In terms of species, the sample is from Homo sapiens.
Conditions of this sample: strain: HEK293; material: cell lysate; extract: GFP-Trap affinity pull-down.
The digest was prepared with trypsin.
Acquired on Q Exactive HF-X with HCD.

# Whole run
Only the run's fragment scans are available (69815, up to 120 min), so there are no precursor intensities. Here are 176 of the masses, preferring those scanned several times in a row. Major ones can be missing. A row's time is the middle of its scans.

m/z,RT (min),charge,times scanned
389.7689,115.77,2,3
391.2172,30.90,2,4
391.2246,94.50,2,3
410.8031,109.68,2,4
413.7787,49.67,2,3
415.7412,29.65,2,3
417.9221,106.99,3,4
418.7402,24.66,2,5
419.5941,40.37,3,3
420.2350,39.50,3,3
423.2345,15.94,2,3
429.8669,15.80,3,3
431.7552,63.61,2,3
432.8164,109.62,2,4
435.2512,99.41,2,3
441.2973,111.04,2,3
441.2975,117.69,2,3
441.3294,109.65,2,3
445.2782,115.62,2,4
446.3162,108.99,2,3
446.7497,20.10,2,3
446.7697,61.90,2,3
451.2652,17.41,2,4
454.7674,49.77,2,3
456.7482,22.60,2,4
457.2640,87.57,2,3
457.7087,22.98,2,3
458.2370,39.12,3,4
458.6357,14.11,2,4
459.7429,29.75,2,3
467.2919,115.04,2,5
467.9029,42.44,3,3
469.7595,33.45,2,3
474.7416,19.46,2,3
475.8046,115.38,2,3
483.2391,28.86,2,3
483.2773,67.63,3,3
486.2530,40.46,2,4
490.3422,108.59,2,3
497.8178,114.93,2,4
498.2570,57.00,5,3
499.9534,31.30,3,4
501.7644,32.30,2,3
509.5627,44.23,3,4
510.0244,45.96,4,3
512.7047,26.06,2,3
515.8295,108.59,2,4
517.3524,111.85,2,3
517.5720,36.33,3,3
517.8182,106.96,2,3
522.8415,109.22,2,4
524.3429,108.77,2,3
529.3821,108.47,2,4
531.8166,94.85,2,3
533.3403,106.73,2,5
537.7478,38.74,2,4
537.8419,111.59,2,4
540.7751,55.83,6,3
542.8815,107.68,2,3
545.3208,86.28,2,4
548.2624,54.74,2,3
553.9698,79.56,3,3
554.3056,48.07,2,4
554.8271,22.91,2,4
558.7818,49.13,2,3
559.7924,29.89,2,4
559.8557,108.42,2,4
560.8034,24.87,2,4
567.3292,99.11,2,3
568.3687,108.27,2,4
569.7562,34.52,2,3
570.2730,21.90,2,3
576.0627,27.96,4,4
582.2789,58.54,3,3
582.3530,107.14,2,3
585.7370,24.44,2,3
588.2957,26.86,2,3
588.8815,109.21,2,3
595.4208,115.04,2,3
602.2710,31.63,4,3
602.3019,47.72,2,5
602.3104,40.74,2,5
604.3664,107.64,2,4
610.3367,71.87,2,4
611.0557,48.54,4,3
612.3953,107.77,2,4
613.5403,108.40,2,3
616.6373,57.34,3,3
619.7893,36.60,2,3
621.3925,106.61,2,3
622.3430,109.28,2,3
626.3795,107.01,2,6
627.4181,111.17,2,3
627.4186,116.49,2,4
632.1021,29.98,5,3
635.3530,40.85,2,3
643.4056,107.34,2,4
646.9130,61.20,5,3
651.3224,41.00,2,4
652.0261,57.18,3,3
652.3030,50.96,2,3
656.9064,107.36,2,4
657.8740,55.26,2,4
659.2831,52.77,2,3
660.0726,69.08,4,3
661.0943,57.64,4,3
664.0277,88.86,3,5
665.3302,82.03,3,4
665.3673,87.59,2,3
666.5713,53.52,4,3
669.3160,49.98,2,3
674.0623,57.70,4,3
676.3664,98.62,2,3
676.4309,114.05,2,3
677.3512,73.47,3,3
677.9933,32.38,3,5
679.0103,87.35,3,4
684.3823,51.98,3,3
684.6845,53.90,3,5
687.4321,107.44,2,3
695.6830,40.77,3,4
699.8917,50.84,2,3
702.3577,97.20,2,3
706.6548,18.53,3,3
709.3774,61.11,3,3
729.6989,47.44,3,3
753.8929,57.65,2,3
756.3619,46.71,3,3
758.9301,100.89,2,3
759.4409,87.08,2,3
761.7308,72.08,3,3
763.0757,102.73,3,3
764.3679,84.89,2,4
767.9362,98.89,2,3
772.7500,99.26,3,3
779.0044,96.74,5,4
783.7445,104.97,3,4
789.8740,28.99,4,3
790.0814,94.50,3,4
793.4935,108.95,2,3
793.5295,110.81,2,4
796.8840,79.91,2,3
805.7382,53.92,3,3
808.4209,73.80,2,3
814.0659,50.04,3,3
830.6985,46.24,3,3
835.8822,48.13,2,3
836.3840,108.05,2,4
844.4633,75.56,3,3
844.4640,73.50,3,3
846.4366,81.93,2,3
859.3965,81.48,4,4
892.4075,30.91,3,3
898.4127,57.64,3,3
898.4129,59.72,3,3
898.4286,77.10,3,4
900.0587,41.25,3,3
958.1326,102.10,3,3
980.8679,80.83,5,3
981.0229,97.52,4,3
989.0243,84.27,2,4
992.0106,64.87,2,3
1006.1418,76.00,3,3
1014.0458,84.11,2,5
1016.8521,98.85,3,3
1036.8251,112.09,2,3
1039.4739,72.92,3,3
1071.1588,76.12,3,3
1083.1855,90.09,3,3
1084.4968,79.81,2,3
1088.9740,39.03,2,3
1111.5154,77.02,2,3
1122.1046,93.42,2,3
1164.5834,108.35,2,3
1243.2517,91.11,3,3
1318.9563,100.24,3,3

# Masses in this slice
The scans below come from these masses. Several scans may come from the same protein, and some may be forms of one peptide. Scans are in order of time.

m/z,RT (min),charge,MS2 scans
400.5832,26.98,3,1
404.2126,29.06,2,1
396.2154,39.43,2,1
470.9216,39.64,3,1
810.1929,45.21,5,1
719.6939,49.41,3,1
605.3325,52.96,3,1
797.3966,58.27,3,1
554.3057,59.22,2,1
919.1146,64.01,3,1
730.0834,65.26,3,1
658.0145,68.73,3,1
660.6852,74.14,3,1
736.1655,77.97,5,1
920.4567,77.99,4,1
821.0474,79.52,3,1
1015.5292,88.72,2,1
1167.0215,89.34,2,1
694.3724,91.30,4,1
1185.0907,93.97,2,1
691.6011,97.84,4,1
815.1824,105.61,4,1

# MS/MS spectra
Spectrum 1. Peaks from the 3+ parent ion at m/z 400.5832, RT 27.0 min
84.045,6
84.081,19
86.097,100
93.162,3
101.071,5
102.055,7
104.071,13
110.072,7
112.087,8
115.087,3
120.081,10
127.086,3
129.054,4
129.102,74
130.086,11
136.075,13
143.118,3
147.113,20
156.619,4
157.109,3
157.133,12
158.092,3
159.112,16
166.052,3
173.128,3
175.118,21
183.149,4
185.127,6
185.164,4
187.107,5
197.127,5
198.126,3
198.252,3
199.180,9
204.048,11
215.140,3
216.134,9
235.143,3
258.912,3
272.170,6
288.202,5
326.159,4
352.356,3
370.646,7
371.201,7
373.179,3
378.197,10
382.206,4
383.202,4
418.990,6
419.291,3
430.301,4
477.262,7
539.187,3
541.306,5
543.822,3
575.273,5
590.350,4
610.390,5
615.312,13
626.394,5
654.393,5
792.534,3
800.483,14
What each peak is: 147.113 [y1], 378.197 [y4], 477.262 [y5], 590.350 [y6], 800.483 [y8], 543.822 [y11 2+], 185.127 [b2], 610.390 [b6], 129.102 [y1-H2O], 130.086 [y1-NH3], 216.134 [y2-H2O], 157.133 [a2], 84.081 [immonium K-NH3], 86.097 [immonium L/I]
Peptide candidates:
  IASKPIIVGSSK | very strong, 99%

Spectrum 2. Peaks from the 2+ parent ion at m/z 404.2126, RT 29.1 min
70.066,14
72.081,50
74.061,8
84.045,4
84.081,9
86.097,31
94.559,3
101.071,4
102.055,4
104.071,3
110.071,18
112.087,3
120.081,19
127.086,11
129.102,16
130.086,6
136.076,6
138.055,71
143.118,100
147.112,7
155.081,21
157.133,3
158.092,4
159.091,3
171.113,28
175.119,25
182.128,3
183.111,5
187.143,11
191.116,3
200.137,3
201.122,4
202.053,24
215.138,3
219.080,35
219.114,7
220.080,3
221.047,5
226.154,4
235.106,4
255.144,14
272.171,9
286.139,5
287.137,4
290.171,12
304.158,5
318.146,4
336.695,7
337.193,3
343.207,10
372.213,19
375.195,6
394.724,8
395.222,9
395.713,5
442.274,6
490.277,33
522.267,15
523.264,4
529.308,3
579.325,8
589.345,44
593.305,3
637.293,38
What each peak is: 175.119 [y1], 272.171 [y2], 343.207 [y3], 490.277 [y4], 589.345 [y5], 219.080 [b2], 318.146 [b3], 158.092 [y1-NH3], 255.144 [y2-NH3], 155.081 [b2-CH4SO], 372.213 [p-CH4SO 2+], 70.066 [immonium P], 72.081 [immonium V], 112.087 [immonium R-NH3], 120.081 [immonium F]
Peptide candidates:
  AM(+15.99)VFAPR | very strong, 99%

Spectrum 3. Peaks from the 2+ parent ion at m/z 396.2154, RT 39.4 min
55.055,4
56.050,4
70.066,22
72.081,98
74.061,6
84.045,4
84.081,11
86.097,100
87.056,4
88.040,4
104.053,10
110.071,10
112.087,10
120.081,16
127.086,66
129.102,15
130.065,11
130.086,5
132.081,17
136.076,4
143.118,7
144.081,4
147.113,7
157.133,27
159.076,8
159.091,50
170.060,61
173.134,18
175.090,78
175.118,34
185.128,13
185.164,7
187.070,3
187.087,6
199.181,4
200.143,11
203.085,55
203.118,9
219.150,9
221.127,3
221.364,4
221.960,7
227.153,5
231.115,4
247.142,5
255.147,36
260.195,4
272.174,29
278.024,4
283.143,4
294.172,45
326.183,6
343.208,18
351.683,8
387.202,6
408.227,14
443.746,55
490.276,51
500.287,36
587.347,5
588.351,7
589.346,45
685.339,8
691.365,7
Relative to scan 2, this peptide measures about 15.99 Da lighter. Shared peaks include that scan's y1, y2, y3, y4 and y5. Moved by the same mass: that scan's b2 to 203.085.
What each peak is: 175.118 [y1], 272.174 [y2], 343.208 [y3], 490.276 [y4], 589.346 [y5], 203.085 [b2], 255.147 [y2-NH3], 326.183 [y3-NH3], 175.090 [a2], 219.150 [VF-CO internal], 231.115 [MV internal], 247.142 [VF internal], 70.066 [immonium P], 72.081 [immonium V], 104.053 [immonium M], 112.087 [immonium R-NH3], 120.081 [immonium F]
Peptide candidates:
  AMVFAPR | very strong, 99%

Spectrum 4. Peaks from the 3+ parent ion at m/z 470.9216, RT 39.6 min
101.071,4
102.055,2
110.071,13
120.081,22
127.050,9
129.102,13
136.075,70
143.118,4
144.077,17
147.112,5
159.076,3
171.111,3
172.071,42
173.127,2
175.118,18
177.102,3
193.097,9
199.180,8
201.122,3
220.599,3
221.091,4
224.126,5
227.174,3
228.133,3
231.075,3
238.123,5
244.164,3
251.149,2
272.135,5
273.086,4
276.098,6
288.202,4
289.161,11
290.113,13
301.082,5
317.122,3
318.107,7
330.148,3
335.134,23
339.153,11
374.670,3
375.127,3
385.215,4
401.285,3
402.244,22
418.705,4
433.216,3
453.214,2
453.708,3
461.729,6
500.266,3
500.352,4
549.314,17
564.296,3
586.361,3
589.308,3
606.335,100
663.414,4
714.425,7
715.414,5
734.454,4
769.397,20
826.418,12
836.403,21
What each peak is: 288.202 [y2], 401.285 [y3], 500.352 [y4], 663.414 [y5], 734.454 [y6], 251.149 [b2], 238.123 [b4 2+], 339.153 [b6 2+], 374.670 [b7 2+], 330.148 [b6-H2O 2+], 110.071 [immonium H], 136.075 [immonium Y]
Peptide candidates:
  HLSHSDAYVIRI | very strong, 99%
Looks chimeric with: NGYGFINR (2+), giving 172.071 [b2], 175.118 [y1], 289.161 [y2], 335.134 [b3], 402.244 [y3], 549.314 [y4], 606.335 [y5], 769.397 [y6], 826.418 [y7]

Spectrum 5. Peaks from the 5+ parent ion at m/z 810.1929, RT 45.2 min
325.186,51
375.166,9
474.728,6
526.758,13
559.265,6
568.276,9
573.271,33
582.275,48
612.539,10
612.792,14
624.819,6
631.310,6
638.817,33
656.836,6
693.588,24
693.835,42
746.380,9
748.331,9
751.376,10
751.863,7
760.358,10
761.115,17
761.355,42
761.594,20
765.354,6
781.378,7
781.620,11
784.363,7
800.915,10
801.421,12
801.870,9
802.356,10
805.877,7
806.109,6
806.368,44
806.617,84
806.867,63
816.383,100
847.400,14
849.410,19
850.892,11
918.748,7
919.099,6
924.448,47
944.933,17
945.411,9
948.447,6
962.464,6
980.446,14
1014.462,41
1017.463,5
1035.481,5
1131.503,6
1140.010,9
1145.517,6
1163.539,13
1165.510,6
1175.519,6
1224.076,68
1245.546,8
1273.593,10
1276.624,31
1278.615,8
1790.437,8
What each peak is: 1140.010 [y21 2+], 760.358 [y21 3+], 1224.076 [y23 2+], 816.383 [y23 3+], 1273.593 [y24 2+], 849.410 [y24 3+], 924.448 [y26 3+], 748.331 [b7], 847.400 [b8], 948.447 [b9], 474.728 [b9 2+], 1035.481 [b10], 1163.539 [b11], 582.275 [b11 2+], 1276.624 [b12], 638.817 [b12 2+], 751.376 [b14 2+], 800.915 [b15 2+], 1131.503 [y21-NH3 2+], 1017.463 [b10-H2O], 1145.517 [b11-H2O], 573.271 [b11-H2O 2+], 325.186 [PQV internal], 801.421 [b15 2+ isotope]
Peptide candidates:
  SDVTHHAVTSQLPQVPAGAGSRPIGEQEEEEYETKGGR | weak, 60%

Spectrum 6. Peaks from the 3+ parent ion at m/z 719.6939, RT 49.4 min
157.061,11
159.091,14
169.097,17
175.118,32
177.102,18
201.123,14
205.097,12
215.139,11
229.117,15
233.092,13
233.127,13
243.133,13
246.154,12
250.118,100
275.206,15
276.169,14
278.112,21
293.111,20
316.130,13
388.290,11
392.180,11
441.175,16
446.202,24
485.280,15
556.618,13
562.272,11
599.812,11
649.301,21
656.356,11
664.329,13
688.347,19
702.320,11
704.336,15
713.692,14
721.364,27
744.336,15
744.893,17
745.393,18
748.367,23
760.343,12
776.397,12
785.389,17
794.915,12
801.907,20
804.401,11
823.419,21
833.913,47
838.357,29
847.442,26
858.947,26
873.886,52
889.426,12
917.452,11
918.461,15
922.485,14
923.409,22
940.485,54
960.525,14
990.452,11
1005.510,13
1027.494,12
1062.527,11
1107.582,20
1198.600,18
What each peak is: 275.206 [y2], 388.290 [y3], 804.401 [y7], 990.452 [y9], 688.347 [y13 2+], 744.893 [y14 2+], 858.947 [y16 2+], 940.485 [y17 2+], 278.112 [b2], 441.175 [b3], 250.118 [a2], 713.692 [p-H2O 3+], 392.180 [YEV internal], 745.393 [y14 2+ isotope]
Peptide candidates:
  NYYEVLGVTKDAGDEDLKK | strong, 90%

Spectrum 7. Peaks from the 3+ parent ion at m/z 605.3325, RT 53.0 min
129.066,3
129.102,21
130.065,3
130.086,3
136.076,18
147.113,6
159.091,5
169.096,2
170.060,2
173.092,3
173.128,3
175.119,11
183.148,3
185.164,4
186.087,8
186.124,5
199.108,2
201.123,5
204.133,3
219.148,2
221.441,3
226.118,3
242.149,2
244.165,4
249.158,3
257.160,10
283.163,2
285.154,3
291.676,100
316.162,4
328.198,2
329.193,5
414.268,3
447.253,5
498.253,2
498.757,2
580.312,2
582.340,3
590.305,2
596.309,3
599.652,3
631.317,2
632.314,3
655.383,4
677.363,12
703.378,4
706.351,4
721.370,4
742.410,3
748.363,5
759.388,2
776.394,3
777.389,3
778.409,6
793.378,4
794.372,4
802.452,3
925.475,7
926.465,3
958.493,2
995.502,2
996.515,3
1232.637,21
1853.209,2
What each peak is: 175.119 [y1], 329.193 [y3], 582.340 [y5], 291.676 [y5 2+], 590.305 [b5], 703.378 [b6], 802.452 [b7], 1232.637 [b11], 283.163 [y5-NH3 2+], 995.502 [y9-NH3], 498.253 [y9-NH3 2+], 599.652 [p-NH3 3+], 169.096 [PA internal], 316.162 [PAF internal], 498.757 [y9-NH3 2+ isotope]
Peptide candidates:
  RQFSALVPAFDPRPGR | strong, 90%

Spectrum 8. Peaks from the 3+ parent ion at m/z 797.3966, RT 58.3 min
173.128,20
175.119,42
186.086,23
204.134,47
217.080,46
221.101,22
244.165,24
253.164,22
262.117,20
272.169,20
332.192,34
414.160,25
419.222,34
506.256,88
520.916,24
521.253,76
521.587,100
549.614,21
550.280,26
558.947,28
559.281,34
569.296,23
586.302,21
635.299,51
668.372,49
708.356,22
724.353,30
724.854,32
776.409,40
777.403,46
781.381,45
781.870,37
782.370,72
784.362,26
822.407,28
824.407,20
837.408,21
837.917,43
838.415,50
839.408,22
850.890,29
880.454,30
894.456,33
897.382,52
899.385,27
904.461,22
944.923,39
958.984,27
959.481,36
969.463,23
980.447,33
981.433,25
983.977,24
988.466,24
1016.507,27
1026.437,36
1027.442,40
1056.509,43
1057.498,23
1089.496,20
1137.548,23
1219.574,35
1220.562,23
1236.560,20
What each peak is: 175.119 [y1], 708.356 [y6], 822.407 [y7], 969.463 [y8], 1056.509 [y9], 1219.574 [y10], 569.296 [b5], 668.372 [b6], 880.454 [b8], 586.302 [b10 2+], 253.164 [b2-NH3]
Peptide candidates:
  LRPSDVPDKYYSFNYEGIAR | strong, 90%
Looks chimeric with: M(+15.99)RLEKEIETYHNLLEGGQEDFESSGAGK (4+), giving 204.134 [y2], 332.192 [y4], 419.222 [y5], 506.256 [y6], 635.299 [y7], 782.370 [y8], 1026.437 [y10]

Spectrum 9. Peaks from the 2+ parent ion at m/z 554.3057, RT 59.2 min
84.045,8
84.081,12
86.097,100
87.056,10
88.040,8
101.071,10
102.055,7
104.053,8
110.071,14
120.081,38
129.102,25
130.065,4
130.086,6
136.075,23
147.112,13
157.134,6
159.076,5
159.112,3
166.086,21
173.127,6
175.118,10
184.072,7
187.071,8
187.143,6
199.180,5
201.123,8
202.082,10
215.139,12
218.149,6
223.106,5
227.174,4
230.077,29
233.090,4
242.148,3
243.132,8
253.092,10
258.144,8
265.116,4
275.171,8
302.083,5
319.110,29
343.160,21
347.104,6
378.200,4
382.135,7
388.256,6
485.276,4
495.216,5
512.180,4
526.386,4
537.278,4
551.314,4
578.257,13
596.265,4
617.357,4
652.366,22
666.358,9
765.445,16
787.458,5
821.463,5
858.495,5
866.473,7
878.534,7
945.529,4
What each peak is: 147.112 [y1], 275.171 [y2], 388.256 [y3], 551.314 [y4], 652.366 [y5], 765.445 [y6], 878.534 [y7], 230.077 [b2], 343.160 [b3], 129.102 [y1-H2O], 130.086 [y1-NH3], 258.144 [y2-NH3], 87.056 [a1], 202.082 [a2], 187.143 [IT-CO internal], 199.180 [LI-CO internal], 215.139 [IT internal], 227.174 [LI internal], 242.148 [LQ internal], 265.116 [TY internal], 378.200 [ITY internal], 84.045 [immonium Q-NH3], 84.081 [immonium K-NH3], 86.097 [immonium L/I], 88.040 [immonium D], 101.071 [immonium Q], 136.075 [immonium Y]
Peptide candidates:
  NDLITYLQK | very strong, 99%

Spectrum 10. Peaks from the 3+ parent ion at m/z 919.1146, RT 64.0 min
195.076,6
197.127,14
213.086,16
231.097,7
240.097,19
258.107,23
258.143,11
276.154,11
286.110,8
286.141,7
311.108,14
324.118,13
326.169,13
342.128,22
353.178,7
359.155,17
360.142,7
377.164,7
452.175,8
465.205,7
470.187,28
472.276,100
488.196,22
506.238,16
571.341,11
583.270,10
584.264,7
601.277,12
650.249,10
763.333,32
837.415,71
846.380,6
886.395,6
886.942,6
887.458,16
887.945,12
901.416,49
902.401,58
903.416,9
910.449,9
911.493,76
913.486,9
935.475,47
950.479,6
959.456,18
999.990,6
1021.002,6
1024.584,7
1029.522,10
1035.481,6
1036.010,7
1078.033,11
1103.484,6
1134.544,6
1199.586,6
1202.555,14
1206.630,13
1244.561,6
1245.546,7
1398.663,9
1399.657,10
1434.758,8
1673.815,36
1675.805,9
What each peak is: 276.154 [y2], 472.276 [y4], 571.341 [y5], 911.493 [y8], 1024.584 [y9], 1673.815 [y15], 837.415 [y15 2+], 886.942 [y16 2+], 935.475 [y17 2+], 1021.002 [y19 2+], 1078.033 [y20 2+], 231.097 [b2], 360.142 [b3], 488.196 [b4], 601.277 [b5], 886.395 [b8], 258.143 [y2-H2O], 213.086 [b2-H2O], 342.128 [b3-H2O], 470.187 [b4-H2O], 583.270 [b5-H2O], 584.264 [b5-NH3], 197.127 [PV internal], 240.097 [EQ-H2O internal], 258.107 [EQ internal], 326.169 [PVE internal], 359.155 [TEQ internal], 650.249 [PDENGH internal]
Peptide candidates:
  ETEQINGNPVPDENGHIPGWVPVEK | very strong, 99%

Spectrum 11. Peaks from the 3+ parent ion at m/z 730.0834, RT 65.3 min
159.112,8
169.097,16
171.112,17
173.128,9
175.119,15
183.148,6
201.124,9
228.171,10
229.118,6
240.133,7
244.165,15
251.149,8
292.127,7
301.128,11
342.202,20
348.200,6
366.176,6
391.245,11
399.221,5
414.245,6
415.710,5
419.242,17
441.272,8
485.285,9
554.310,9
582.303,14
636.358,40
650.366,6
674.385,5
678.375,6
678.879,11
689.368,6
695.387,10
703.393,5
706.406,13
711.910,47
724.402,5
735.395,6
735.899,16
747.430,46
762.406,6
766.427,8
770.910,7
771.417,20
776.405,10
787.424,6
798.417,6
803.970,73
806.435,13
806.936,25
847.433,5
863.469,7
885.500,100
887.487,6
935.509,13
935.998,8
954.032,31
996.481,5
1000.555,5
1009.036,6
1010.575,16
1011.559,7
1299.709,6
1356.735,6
What each peak is: 175.119 [y1], 414.245 [y4], 711.910 [y13 2+], 747.430 [y14 2+], 803.970 [y15 2+], 885.500 [y16 2+], 954.032 [y17 2+], 636.358 [y17 3+], 1010.575 [y18 2+], 706.406 [y19 3+], 169.097 [b2], 419.242 [b4], 582.303 [b5], 695.387 [b6], 348.200 [b6 2+], 766.427 [b7], 863.469 [b8], 703.393 [y13-NH3 2+], 391.245 [a4], 554.310 [a5], 724.402 [p-NH3 3+], 173.128 [LS-CO internal], 201.124 [LS internal], 240.133 [PAA internal], 251.149 [LH internal], 301.128 [HY internal], 485.285 [LSQR internal]
Peptide candidates:
  APLHYLAPLLSNLSQRPAAR | strong, 90%

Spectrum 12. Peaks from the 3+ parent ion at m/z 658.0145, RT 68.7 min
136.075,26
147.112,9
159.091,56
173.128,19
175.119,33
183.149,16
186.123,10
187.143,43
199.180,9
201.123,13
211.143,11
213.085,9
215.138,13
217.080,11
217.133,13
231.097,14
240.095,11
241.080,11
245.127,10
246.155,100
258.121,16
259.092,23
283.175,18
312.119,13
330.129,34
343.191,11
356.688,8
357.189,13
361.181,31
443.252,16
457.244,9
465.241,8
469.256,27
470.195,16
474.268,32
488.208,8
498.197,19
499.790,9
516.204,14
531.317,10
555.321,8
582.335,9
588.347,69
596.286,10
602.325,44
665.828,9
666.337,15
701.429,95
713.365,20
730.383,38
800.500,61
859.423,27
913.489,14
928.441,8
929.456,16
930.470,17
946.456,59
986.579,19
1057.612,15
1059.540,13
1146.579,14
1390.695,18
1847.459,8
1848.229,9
What each peak is: 175.119 [y1], 246.155 [y2], 361.181 [y3], 474.268 [y4], 602.325 [y5], 730.383 [y6], 859.423 [y7], 946.456 [y8], 1059.540 [y9], 1146.579 [y10], 1390.695 [y12], 211.143 [b2], 582.335 [b5], 913.489 [b8], 457.244 [b8 2+], 713.365 [y6-NH3], 356.688 [y6-H2O 2+], 928.441 [y8-H2O], 183.149 [a2], 173.128 [SL-CO internal], 186.123 [GK internal], 201.123 [SL internal], 217.080 [SE internal], 217.133 [PF-CO internal], 245.127 [PF internal], 283.175 [PGK internal], 469.256 [PGKW internal], 159.091 [immonium W]
Peptide candidates:
  LPGKWPFSLSEQQLDAR | very strong, 99%

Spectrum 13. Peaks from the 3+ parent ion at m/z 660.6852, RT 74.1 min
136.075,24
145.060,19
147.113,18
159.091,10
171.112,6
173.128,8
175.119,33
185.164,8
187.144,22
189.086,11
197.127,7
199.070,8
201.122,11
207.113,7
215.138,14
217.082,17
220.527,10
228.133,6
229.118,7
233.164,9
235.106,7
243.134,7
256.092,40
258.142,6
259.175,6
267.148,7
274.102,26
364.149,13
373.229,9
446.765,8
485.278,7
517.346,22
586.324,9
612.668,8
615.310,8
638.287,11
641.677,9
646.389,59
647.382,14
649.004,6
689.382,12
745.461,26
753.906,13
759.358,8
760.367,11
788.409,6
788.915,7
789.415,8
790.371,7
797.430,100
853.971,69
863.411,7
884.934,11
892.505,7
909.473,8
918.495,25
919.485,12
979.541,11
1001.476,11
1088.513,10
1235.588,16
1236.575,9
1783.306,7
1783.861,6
What each peak is: 175.119 [y1], 517.346 [y4], 259.175 [y4 2+], 646.389 [y5], 745.461 [y6], 373.229 [y6 2+], 446.765 [y7 2+], 979.541 [y8], 753.906 [y12 2+], 797.430 [y13 2+], 853.971 [y14 2+], 918.495 [y15 2+], 612.668 [y15 3+], 641.677 [y16 3+], 145.060 [b2], 274.102 [b3], 759.358 [b7], 1001.476 [b9], 1088.513 [b10], 1235.588 [b11], 788.915 [y13-NH3 2+], 256.092 [b3-H2O], 173.128 [LS-CO internal], 187.144 [TL-CO internal], 189.086 [SE-CO internal], 197.127 [TL-H2O internal], 199.070 [SE-H2O internal], 201.122 [LS internal], 207.113 [SF-CO internal], 215.138 [TL internal], 217.082 [SE internal], 229.118 [VE internal], 235.106 [SF internal], 243.134 [EL internal], 364.149 [ESF internal], 789.415 [y13-NH3 2+ isotope]
Peptide candidates:
  GSELSERIESFVETLKR | very strong, 99%

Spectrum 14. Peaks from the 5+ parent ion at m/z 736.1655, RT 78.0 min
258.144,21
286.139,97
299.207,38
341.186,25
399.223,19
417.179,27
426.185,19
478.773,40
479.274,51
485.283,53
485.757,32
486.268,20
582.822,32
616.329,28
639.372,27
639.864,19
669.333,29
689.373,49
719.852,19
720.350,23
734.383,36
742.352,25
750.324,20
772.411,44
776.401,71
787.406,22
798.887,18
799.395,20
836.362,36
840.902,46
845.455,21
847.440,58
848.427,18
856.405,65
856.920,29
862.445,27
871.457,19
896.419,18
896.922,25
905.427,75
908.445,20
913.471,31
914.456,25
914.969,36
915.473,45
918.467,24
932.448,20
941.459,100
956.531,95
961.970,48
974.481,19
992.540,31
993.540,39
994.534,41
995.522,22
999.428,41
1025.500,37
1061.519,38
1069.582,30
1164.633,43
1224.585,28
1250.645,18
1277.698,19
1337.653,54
What each peak is: 994.534 [y8], 1164.633 [y10], 582.822 [y10 2+], 1277.698 [y11], 639.372 [y11 2+], 845.455 [y15-H2O 2+], 750.324 [b8-H2O], 426.185 [b9-H2O 2+]
Peptide candidates:
  AAHSEGNTTAGLDMREGTIGDMAILGITESFQVKR | weak, 60%

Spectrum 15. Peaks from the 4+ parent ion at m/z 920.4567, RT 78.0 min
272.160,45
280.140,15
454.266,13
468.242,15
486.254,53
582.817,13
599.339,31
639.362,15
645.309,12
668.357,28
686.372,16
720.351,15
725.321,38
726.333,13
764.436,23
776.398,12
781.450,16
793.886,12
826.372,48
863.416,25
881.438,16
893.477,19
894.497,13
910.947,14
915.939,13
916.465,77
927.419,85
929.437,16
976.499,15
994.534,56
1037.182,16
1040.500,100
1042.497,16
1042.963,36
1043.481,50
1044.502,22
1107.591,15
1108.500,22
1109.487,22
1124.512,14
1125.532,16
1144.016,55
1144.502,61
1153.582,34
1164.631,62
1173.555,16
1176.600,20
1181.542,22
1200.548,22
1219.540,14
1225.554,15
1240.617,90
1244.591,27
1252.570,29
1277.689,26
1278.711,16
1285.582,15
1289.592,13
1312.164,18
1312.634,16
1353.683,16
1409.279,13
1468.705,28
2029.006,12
What each peak is: 764.436 [y6], 893.477 [y7], 994.534 [y8], 1164.631 [y10], 582.817 [y10 2+], 639.362 [y11 2+], 280.140 [b3], 1225.554 [b13], 1042.963 [b21 2+], 1108.500 [b22 2+], 1144.016 [b23 2+], 1200.548 [b24 2+], 1285.582 [b26 2+], 1125.532 [b33 3+], 272.160 [GTI internal]
Peptide candidates:
  AAHSEGNTTAGLDMREGTIGDMAILGITESFQVKR via the M+2 peak | strong, 90%

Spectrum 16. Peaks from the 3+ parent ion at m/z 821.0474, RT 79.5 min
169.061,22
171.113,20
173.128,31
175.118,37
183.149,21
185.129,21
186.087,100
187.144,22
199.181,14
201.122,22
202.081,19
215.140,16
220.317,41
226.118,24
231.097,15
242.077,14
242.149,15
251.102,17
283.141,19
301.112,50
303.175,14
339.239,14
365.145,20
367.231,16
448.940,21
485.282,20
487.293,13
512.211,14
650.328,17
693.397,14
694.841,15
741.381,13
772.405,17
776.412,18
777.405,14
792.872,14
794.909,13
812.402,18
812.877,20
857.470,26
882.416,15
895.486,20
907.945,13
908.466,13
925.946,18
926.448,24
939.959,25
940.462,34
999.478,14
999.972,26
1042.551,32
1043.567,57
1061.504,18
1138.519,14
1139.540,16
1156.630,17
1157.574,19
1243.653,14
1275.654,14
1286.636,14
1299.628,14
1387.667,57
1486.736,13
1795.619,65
What each peak is: 693.397 [y5], 895.486 [y7], 1042.551 [y8], 1157.574 [y9], 1286.636 [y10], 1387.667 [y11], 1486.736 [y12], 882.416 [y14 2+], 925.946 [y15 2+], 999.478 [y16 2+], 1138.519 [y18 2+], 186.087 [b2], 301.112 [b3], 777.405 [y6-NH3], 169.061 [b2-NH3], 512.211 [YFSN internal], 926.448 [y15 2+ isotope], 999.972 [y16 2+ isotope]
Peptide candidates:
  NADYFSNYVTEDFTTYINRK | very strong, 99%

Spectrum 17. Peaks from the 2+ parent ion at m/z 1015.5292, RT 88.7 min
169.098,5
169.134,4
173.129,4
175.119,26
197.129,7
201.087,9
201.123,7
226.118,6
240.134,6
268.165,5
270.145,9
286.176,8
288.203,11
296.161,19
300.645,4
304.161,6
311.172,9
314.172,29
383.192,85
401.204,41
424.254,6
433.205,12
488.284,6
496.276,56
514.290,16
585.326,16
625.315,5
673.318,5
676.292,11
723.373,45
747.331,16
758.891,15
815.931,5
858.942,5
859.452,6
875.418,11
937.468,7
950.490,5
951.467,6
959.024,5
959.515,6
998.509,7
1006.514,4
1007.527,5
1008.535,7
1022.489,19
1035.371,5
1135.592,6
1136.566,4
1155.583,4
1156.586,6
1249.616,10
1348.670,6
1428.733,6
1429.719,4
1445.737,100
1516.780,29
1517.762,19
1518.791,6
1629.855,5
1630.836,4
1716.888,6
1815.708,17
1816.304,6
What each peak is: 175.119 [y1], 304.161 [y2], 433.205 [y3], 676.292 [y6], 747.331 [y7], 875.418 [y8], 1022.489 [y9], 1249.616 [y11], 625.315 [y11 2+], 1348.670 [y12], 1445.737 [y13], 723.373 [y13 2+], 1516.780 [y14], 758.891 [y14 2+], 1629.855 [y15], 1716.888 [y16], 858.942 [y16 2+], 201.087 [b2], 314.172 [b3], 401.204 [b4], 514.290 [b5], 585.326 [b6], 950.490 [y18-NH3 2+], 296.161 [b3-H2O], 383.192 [b4-H2O], 496.276 [b5-H2O], 286.176 [a3], 1006.514 [p-H2O 2+], 169.098 [AP internal], 169.134 [PV-CO internal], 173.129 [SL-CO internal], 197.129 [PV internal], 201.123 [SL internal], 268.165 [APV internal], 311.172 [PVN internal], 424.254 [PVNI internal]
Peptide candidates:
  (+42.01)-ASLSLAPVNIFKAGADEER | very strong, 99%

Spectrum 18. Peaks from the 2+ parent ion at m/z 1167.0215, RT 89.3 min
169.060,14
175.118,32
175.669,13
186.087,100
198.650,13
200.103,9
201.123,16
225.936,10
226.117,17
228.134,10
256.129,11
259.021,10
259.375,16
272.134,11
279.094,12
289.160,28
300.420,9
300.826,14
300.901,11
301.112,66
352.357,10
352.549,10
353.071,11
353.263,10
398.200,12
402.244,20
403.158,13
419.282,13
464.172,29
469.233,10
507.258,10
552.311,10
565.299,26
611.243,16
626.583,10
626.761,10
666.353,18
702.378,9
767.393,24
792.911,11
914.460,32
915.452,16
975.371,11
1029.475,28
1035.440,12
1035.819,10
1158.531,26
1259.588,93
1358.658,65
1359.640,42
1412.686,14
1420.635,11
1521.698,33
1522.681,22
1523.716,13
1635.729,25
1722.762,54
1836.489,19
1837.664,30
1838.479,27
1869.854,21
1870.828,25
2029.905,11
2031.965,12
Relative to scan 16, this peptide measures about 128.09 Da lighter. Recurring here: scan 16's b2 and b3. Shifted by that mass: scan 16's y5 to 565.299 (y4 here), y7 to 767.393 (y6 here), y8 to 914.460 (y7 here), y9 to 1029.475 (y8 here), y10 to 1158.531 (y9 here).
What each peak is: 175.118 [y1], 289.160 [y2], 402.244 [y3], 565.299 [y4], 666.353 [y5], 767.393 [y6], 914.460 [y7], 1029.475 [y8], 1158.531 [y9], 1259.588 [y10], 1358.658 [y11], 1521.698 [y12], 1635.729 [y13], 1722.762 [y14], 1869.854 [y15], 186.087 [b2], 301.112 [b3], 464.172 [b4], 611.243 [b5], 975.371 [b8], 272.134 [y2-NH3], 169.060 [b2-NH3], 201.123 [VT internal], 228.134 [IN internal], 279.094 [DY internal]
Peptide candidates:
  NADYFSNYVTEDFTTYINR | very strong, 99%

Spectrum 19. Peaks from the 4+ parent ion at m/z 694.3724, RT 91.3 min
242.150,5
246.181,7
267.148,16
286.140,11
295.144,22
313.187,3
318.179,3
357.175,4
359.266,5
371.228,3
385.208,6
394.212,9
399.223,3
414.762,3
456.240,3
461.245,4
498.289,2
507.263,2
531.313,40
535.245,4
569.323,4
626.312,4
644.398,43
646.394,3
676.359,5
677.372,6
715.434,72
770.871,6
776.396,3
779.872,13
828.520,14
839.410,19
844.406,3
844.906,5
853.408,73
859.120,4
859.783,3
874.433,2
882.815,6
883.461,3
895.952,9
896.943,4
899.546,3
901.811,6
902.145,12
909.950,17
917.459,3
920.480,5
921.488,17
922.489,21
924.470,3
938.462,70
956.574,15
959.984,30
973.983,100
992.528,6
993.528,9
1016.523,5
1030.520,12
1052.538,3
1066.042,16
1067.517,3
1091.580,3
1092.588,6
What each peak is: 246.181 [y2], 359.266 [y3], 531.313 [y5], 644.398 [y6], 715.434 [y7], 828.520 [y8], 414.762 [y8 2+], 899.546 [y9], 956.574 [y10], 859.120 [y24 3+], 882.815 [y25 3+], 901.811 [y26 3+], 779.872 [b15 2+], 853.408 [b16 2+], 909.950 [b17 2+], 938.462 [b18 2+], 973.983 [b19 2+], 1030.520 [b20 2+], 1066.042 [b21 2+], 770.871 [b15-H2O 2+], 844.406 [b16-H2O 2+], 844.906 [b16-NH3 2+], 242.150 [IGA internal], 286.140 [IGD internal], 313.187 [GAIA internal], 318.179 [FIG internal], 357.175 [AIGD internal], 385.208 [GDLV internal], 399.223 [IGDL internal], 902.145 [y26 3+ isotope]
Peptide candidates:
  AGADEERAETARLTSFIGAIAIGDLVK | very strong, 99%

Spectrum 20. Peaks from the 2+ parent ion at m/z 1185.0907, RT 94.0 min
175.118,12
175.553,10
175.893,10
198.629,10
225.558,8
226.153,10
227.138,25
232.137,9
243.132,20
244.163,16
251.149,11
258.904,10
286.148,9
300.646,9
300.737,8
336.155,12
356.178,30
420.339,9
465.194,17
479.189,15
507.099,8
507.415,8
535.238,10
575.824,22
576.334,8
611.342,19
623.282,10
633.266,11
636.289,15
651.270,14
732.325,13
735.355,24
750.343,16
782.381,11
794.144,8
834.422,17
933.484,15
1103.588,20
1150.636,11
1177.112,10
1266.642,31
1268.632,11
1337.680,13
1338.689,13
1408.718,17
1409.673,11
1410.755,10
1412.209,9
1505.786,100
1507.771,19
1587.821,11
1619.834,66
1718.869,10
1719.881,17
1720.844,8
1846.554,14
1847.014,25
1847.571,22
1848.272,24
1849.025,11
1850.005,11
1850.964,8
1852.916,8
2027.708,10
What each peak is: 175.118 [y1], 232.137 [y2], 535.238 [y5], 636.289 [y6], 735.355 [y7], 834.422 [y8], 933.484 [y9], 1103.588 [y11], 1266.642 [y12], 1337.680 [y13], 1408.718 [y14], 1505.786 [y15], 1619.834 [y16], 1718.869 [y17], 336.155 [b3], 465.194 [b4], 651.270 [b5], 750.343 [b6], 633.266 [b5-H2O], 732.325 [b6-H2O], 479.189 [YEW internal], 1338.689 [y13 isotope], 1719.881 [y17 isotope]
Peptide candidates:
  TAYEWVNPAAYGLVVVTSSEGR | very strong, 99%

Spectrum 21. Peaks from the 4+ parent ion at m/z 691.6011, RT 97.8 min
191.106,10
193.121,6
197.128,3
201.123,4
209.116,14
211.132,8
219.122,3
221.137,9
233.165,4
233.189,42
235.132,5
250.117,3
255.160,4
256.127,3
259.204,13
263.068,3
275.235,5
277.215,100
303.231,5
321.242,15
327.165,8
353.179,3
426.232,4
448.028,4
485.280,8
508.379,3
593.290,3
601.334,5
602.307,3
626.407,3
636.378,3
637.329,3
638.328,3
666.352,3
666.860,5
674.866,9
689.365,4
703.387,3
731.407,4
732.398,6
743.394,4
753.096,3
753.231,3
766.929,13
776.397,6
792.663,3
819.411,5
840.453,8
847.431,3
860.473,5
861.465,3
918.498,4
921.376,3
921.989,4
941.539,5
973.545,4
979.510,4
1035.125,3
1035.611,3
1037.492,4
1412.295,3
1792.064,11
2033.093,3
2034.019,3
What each peak is: 636.378 [y5], 860.473 [y7], 973.545 [y8], 601.334 [y10 2+], 674.866 [y11 2+], 731.407 [y12 2+], 766.929 [y13 2+], 840.453 [y14 2+], 921.989 [y15 2+], 921.376 [b9], 666.352 [y11-NH3 2+], 666.860 [y11-NH3 2+ isotope]
Peptide candidates:
  VGM(+15.99)DSTTVNYFALFEVISHSFVRK | strong, 90%

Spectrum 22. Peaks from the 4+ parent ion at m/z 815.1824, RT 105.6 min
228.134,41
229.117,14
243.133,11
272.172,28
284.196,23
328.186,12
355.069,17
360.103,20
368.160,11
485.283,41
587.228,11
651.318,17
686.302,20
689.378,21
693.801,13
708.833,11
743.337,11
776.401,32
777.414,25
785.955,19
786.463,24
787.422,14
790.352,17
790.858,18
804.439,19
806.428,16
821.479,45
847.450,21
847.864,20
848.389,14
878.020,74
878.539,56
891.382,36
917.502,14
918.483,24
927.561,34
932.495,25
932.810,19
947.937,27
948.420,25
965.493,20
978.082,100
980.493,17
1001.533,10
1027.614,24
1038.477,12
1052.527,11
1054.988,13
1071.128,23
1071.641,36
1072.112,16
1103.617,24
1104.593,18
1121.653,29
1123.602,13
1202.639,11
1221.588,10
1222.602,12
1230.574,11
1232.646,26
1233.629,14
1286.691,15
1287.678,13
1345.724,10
What each peak is: 785.955 [y14 2+], 821.479 [y15 2+], 878.020 [y16 2+], 927.561 [y17 2+], 978.082 [y18 2+], 1027.614 [y19 2+], 1071.128 [y20 2+], 1121.653 [y21 2+], 228.134 [b2], 587.228 [b5], 686.302 [b6], 284.196 [VLA internal], 360.103 [DDE internal], 786.463 [y14 2+ isotope]
Peptide candidates:
  VQDDEVGDGTTSVTVLAAELLREAESLIAKK | strong, 90%

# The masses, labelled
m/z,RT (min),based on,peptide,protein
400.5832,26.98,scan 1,IASKPIIVGSSK,MTMR6
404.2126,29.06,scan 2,AM(+15.99)VFAPR,CAMKMT
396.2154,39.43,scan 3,AMVFAPR,CAMKMT
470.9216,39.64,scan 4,HLSHSDAYVIRI,AP4M1
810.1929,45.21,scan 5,SDVTHHAVTSQLPQVPAGAGSRPIGEQEEEEYETKGGR (uncertain),"HECTD1, if the peptide is right"
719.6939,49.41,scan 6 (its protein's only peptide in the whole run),NYYEVLGVTKDAGDEDLKK,DNAJB14 (rests on one peptide)
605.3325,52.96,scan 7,RQFSALVPAFDPRPGR,HECTD1
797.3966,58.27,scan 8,LRPSDVPDKYYSFNYEGIAR,ENPP1
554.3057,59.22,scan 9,NDLITYLQK,HECTD1
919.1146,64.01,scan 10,ETEQINGNPVPDENGHIPGWVPVEK,RLIG1
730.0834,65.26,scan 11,APLHYLAPLLSNLSQRPAAR,HGH1
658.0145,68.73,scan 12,LPGKWPFSLSEQQLDAR,SNX27
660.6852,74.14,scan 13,GSELSERIESFVETLKR,EIF2B2
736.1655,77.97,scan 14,AAHSEGNTTAGLDMREGTIGDMAILGITESFQVKR (uncertain),"CCT2, if the peptide is right"
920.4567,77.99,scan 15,AAHSEGNTTAGLDMREGTIGDMAILGITESFQVKR via the M+2 peak,CCT2
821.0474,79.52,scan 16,NADYFSNYVTEDFTTYINRK,OTUD5
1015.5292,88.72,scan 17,(+42.01)-ASLSLAPVNIFKAGADEER,CCT2
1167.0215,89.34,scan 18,NADYFSNYVTEDFTTYINR,OTUD5
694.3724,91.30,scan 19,AGADEERAETARLTSFIGAIAIGDLVK,CCT2
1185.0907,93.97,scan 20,TAYEWVNPAAYGLVVVTSSEGR,HECTD1
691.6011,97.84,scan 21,VGM(+15.99)DSTTVNYFALFEVISHSFVRK,SNX27
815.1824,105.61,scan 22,VQDDEVGDGTTSVTVLAAELLREAESLIAKK,CCT2

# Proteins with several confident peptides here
- Scans 7, 9 and 20: 3 peptides of E3 ubiquitin-protein ligase HECTD1 (HECTD1, Q9ULT8). These scans cover residues 1086-1107, 1769-1784 and 1911-1919 of its 2610 residues. Scan 5 may belong here too.
- Scans 12 and 21: 2 peptides of Sorting nexin-27 (SNX27, Q96L92). These scans cover residues 219-235 and 308-331 of its 541 residues.
- Scans 15, 17, 19 and 22: 4 peptides of T-complex protein 1 subunit beta (CCT2, P78371). These scans cover residues 2-40, 90-120 and 467-501 of its 535 residues. Scan 14 may belong here too.
- Scans 16 and 18: 2 peptides of OTU domain-containing protein 5 (OTUD5, Q96G74). These scans cover residues 254-273 of its 571 residues.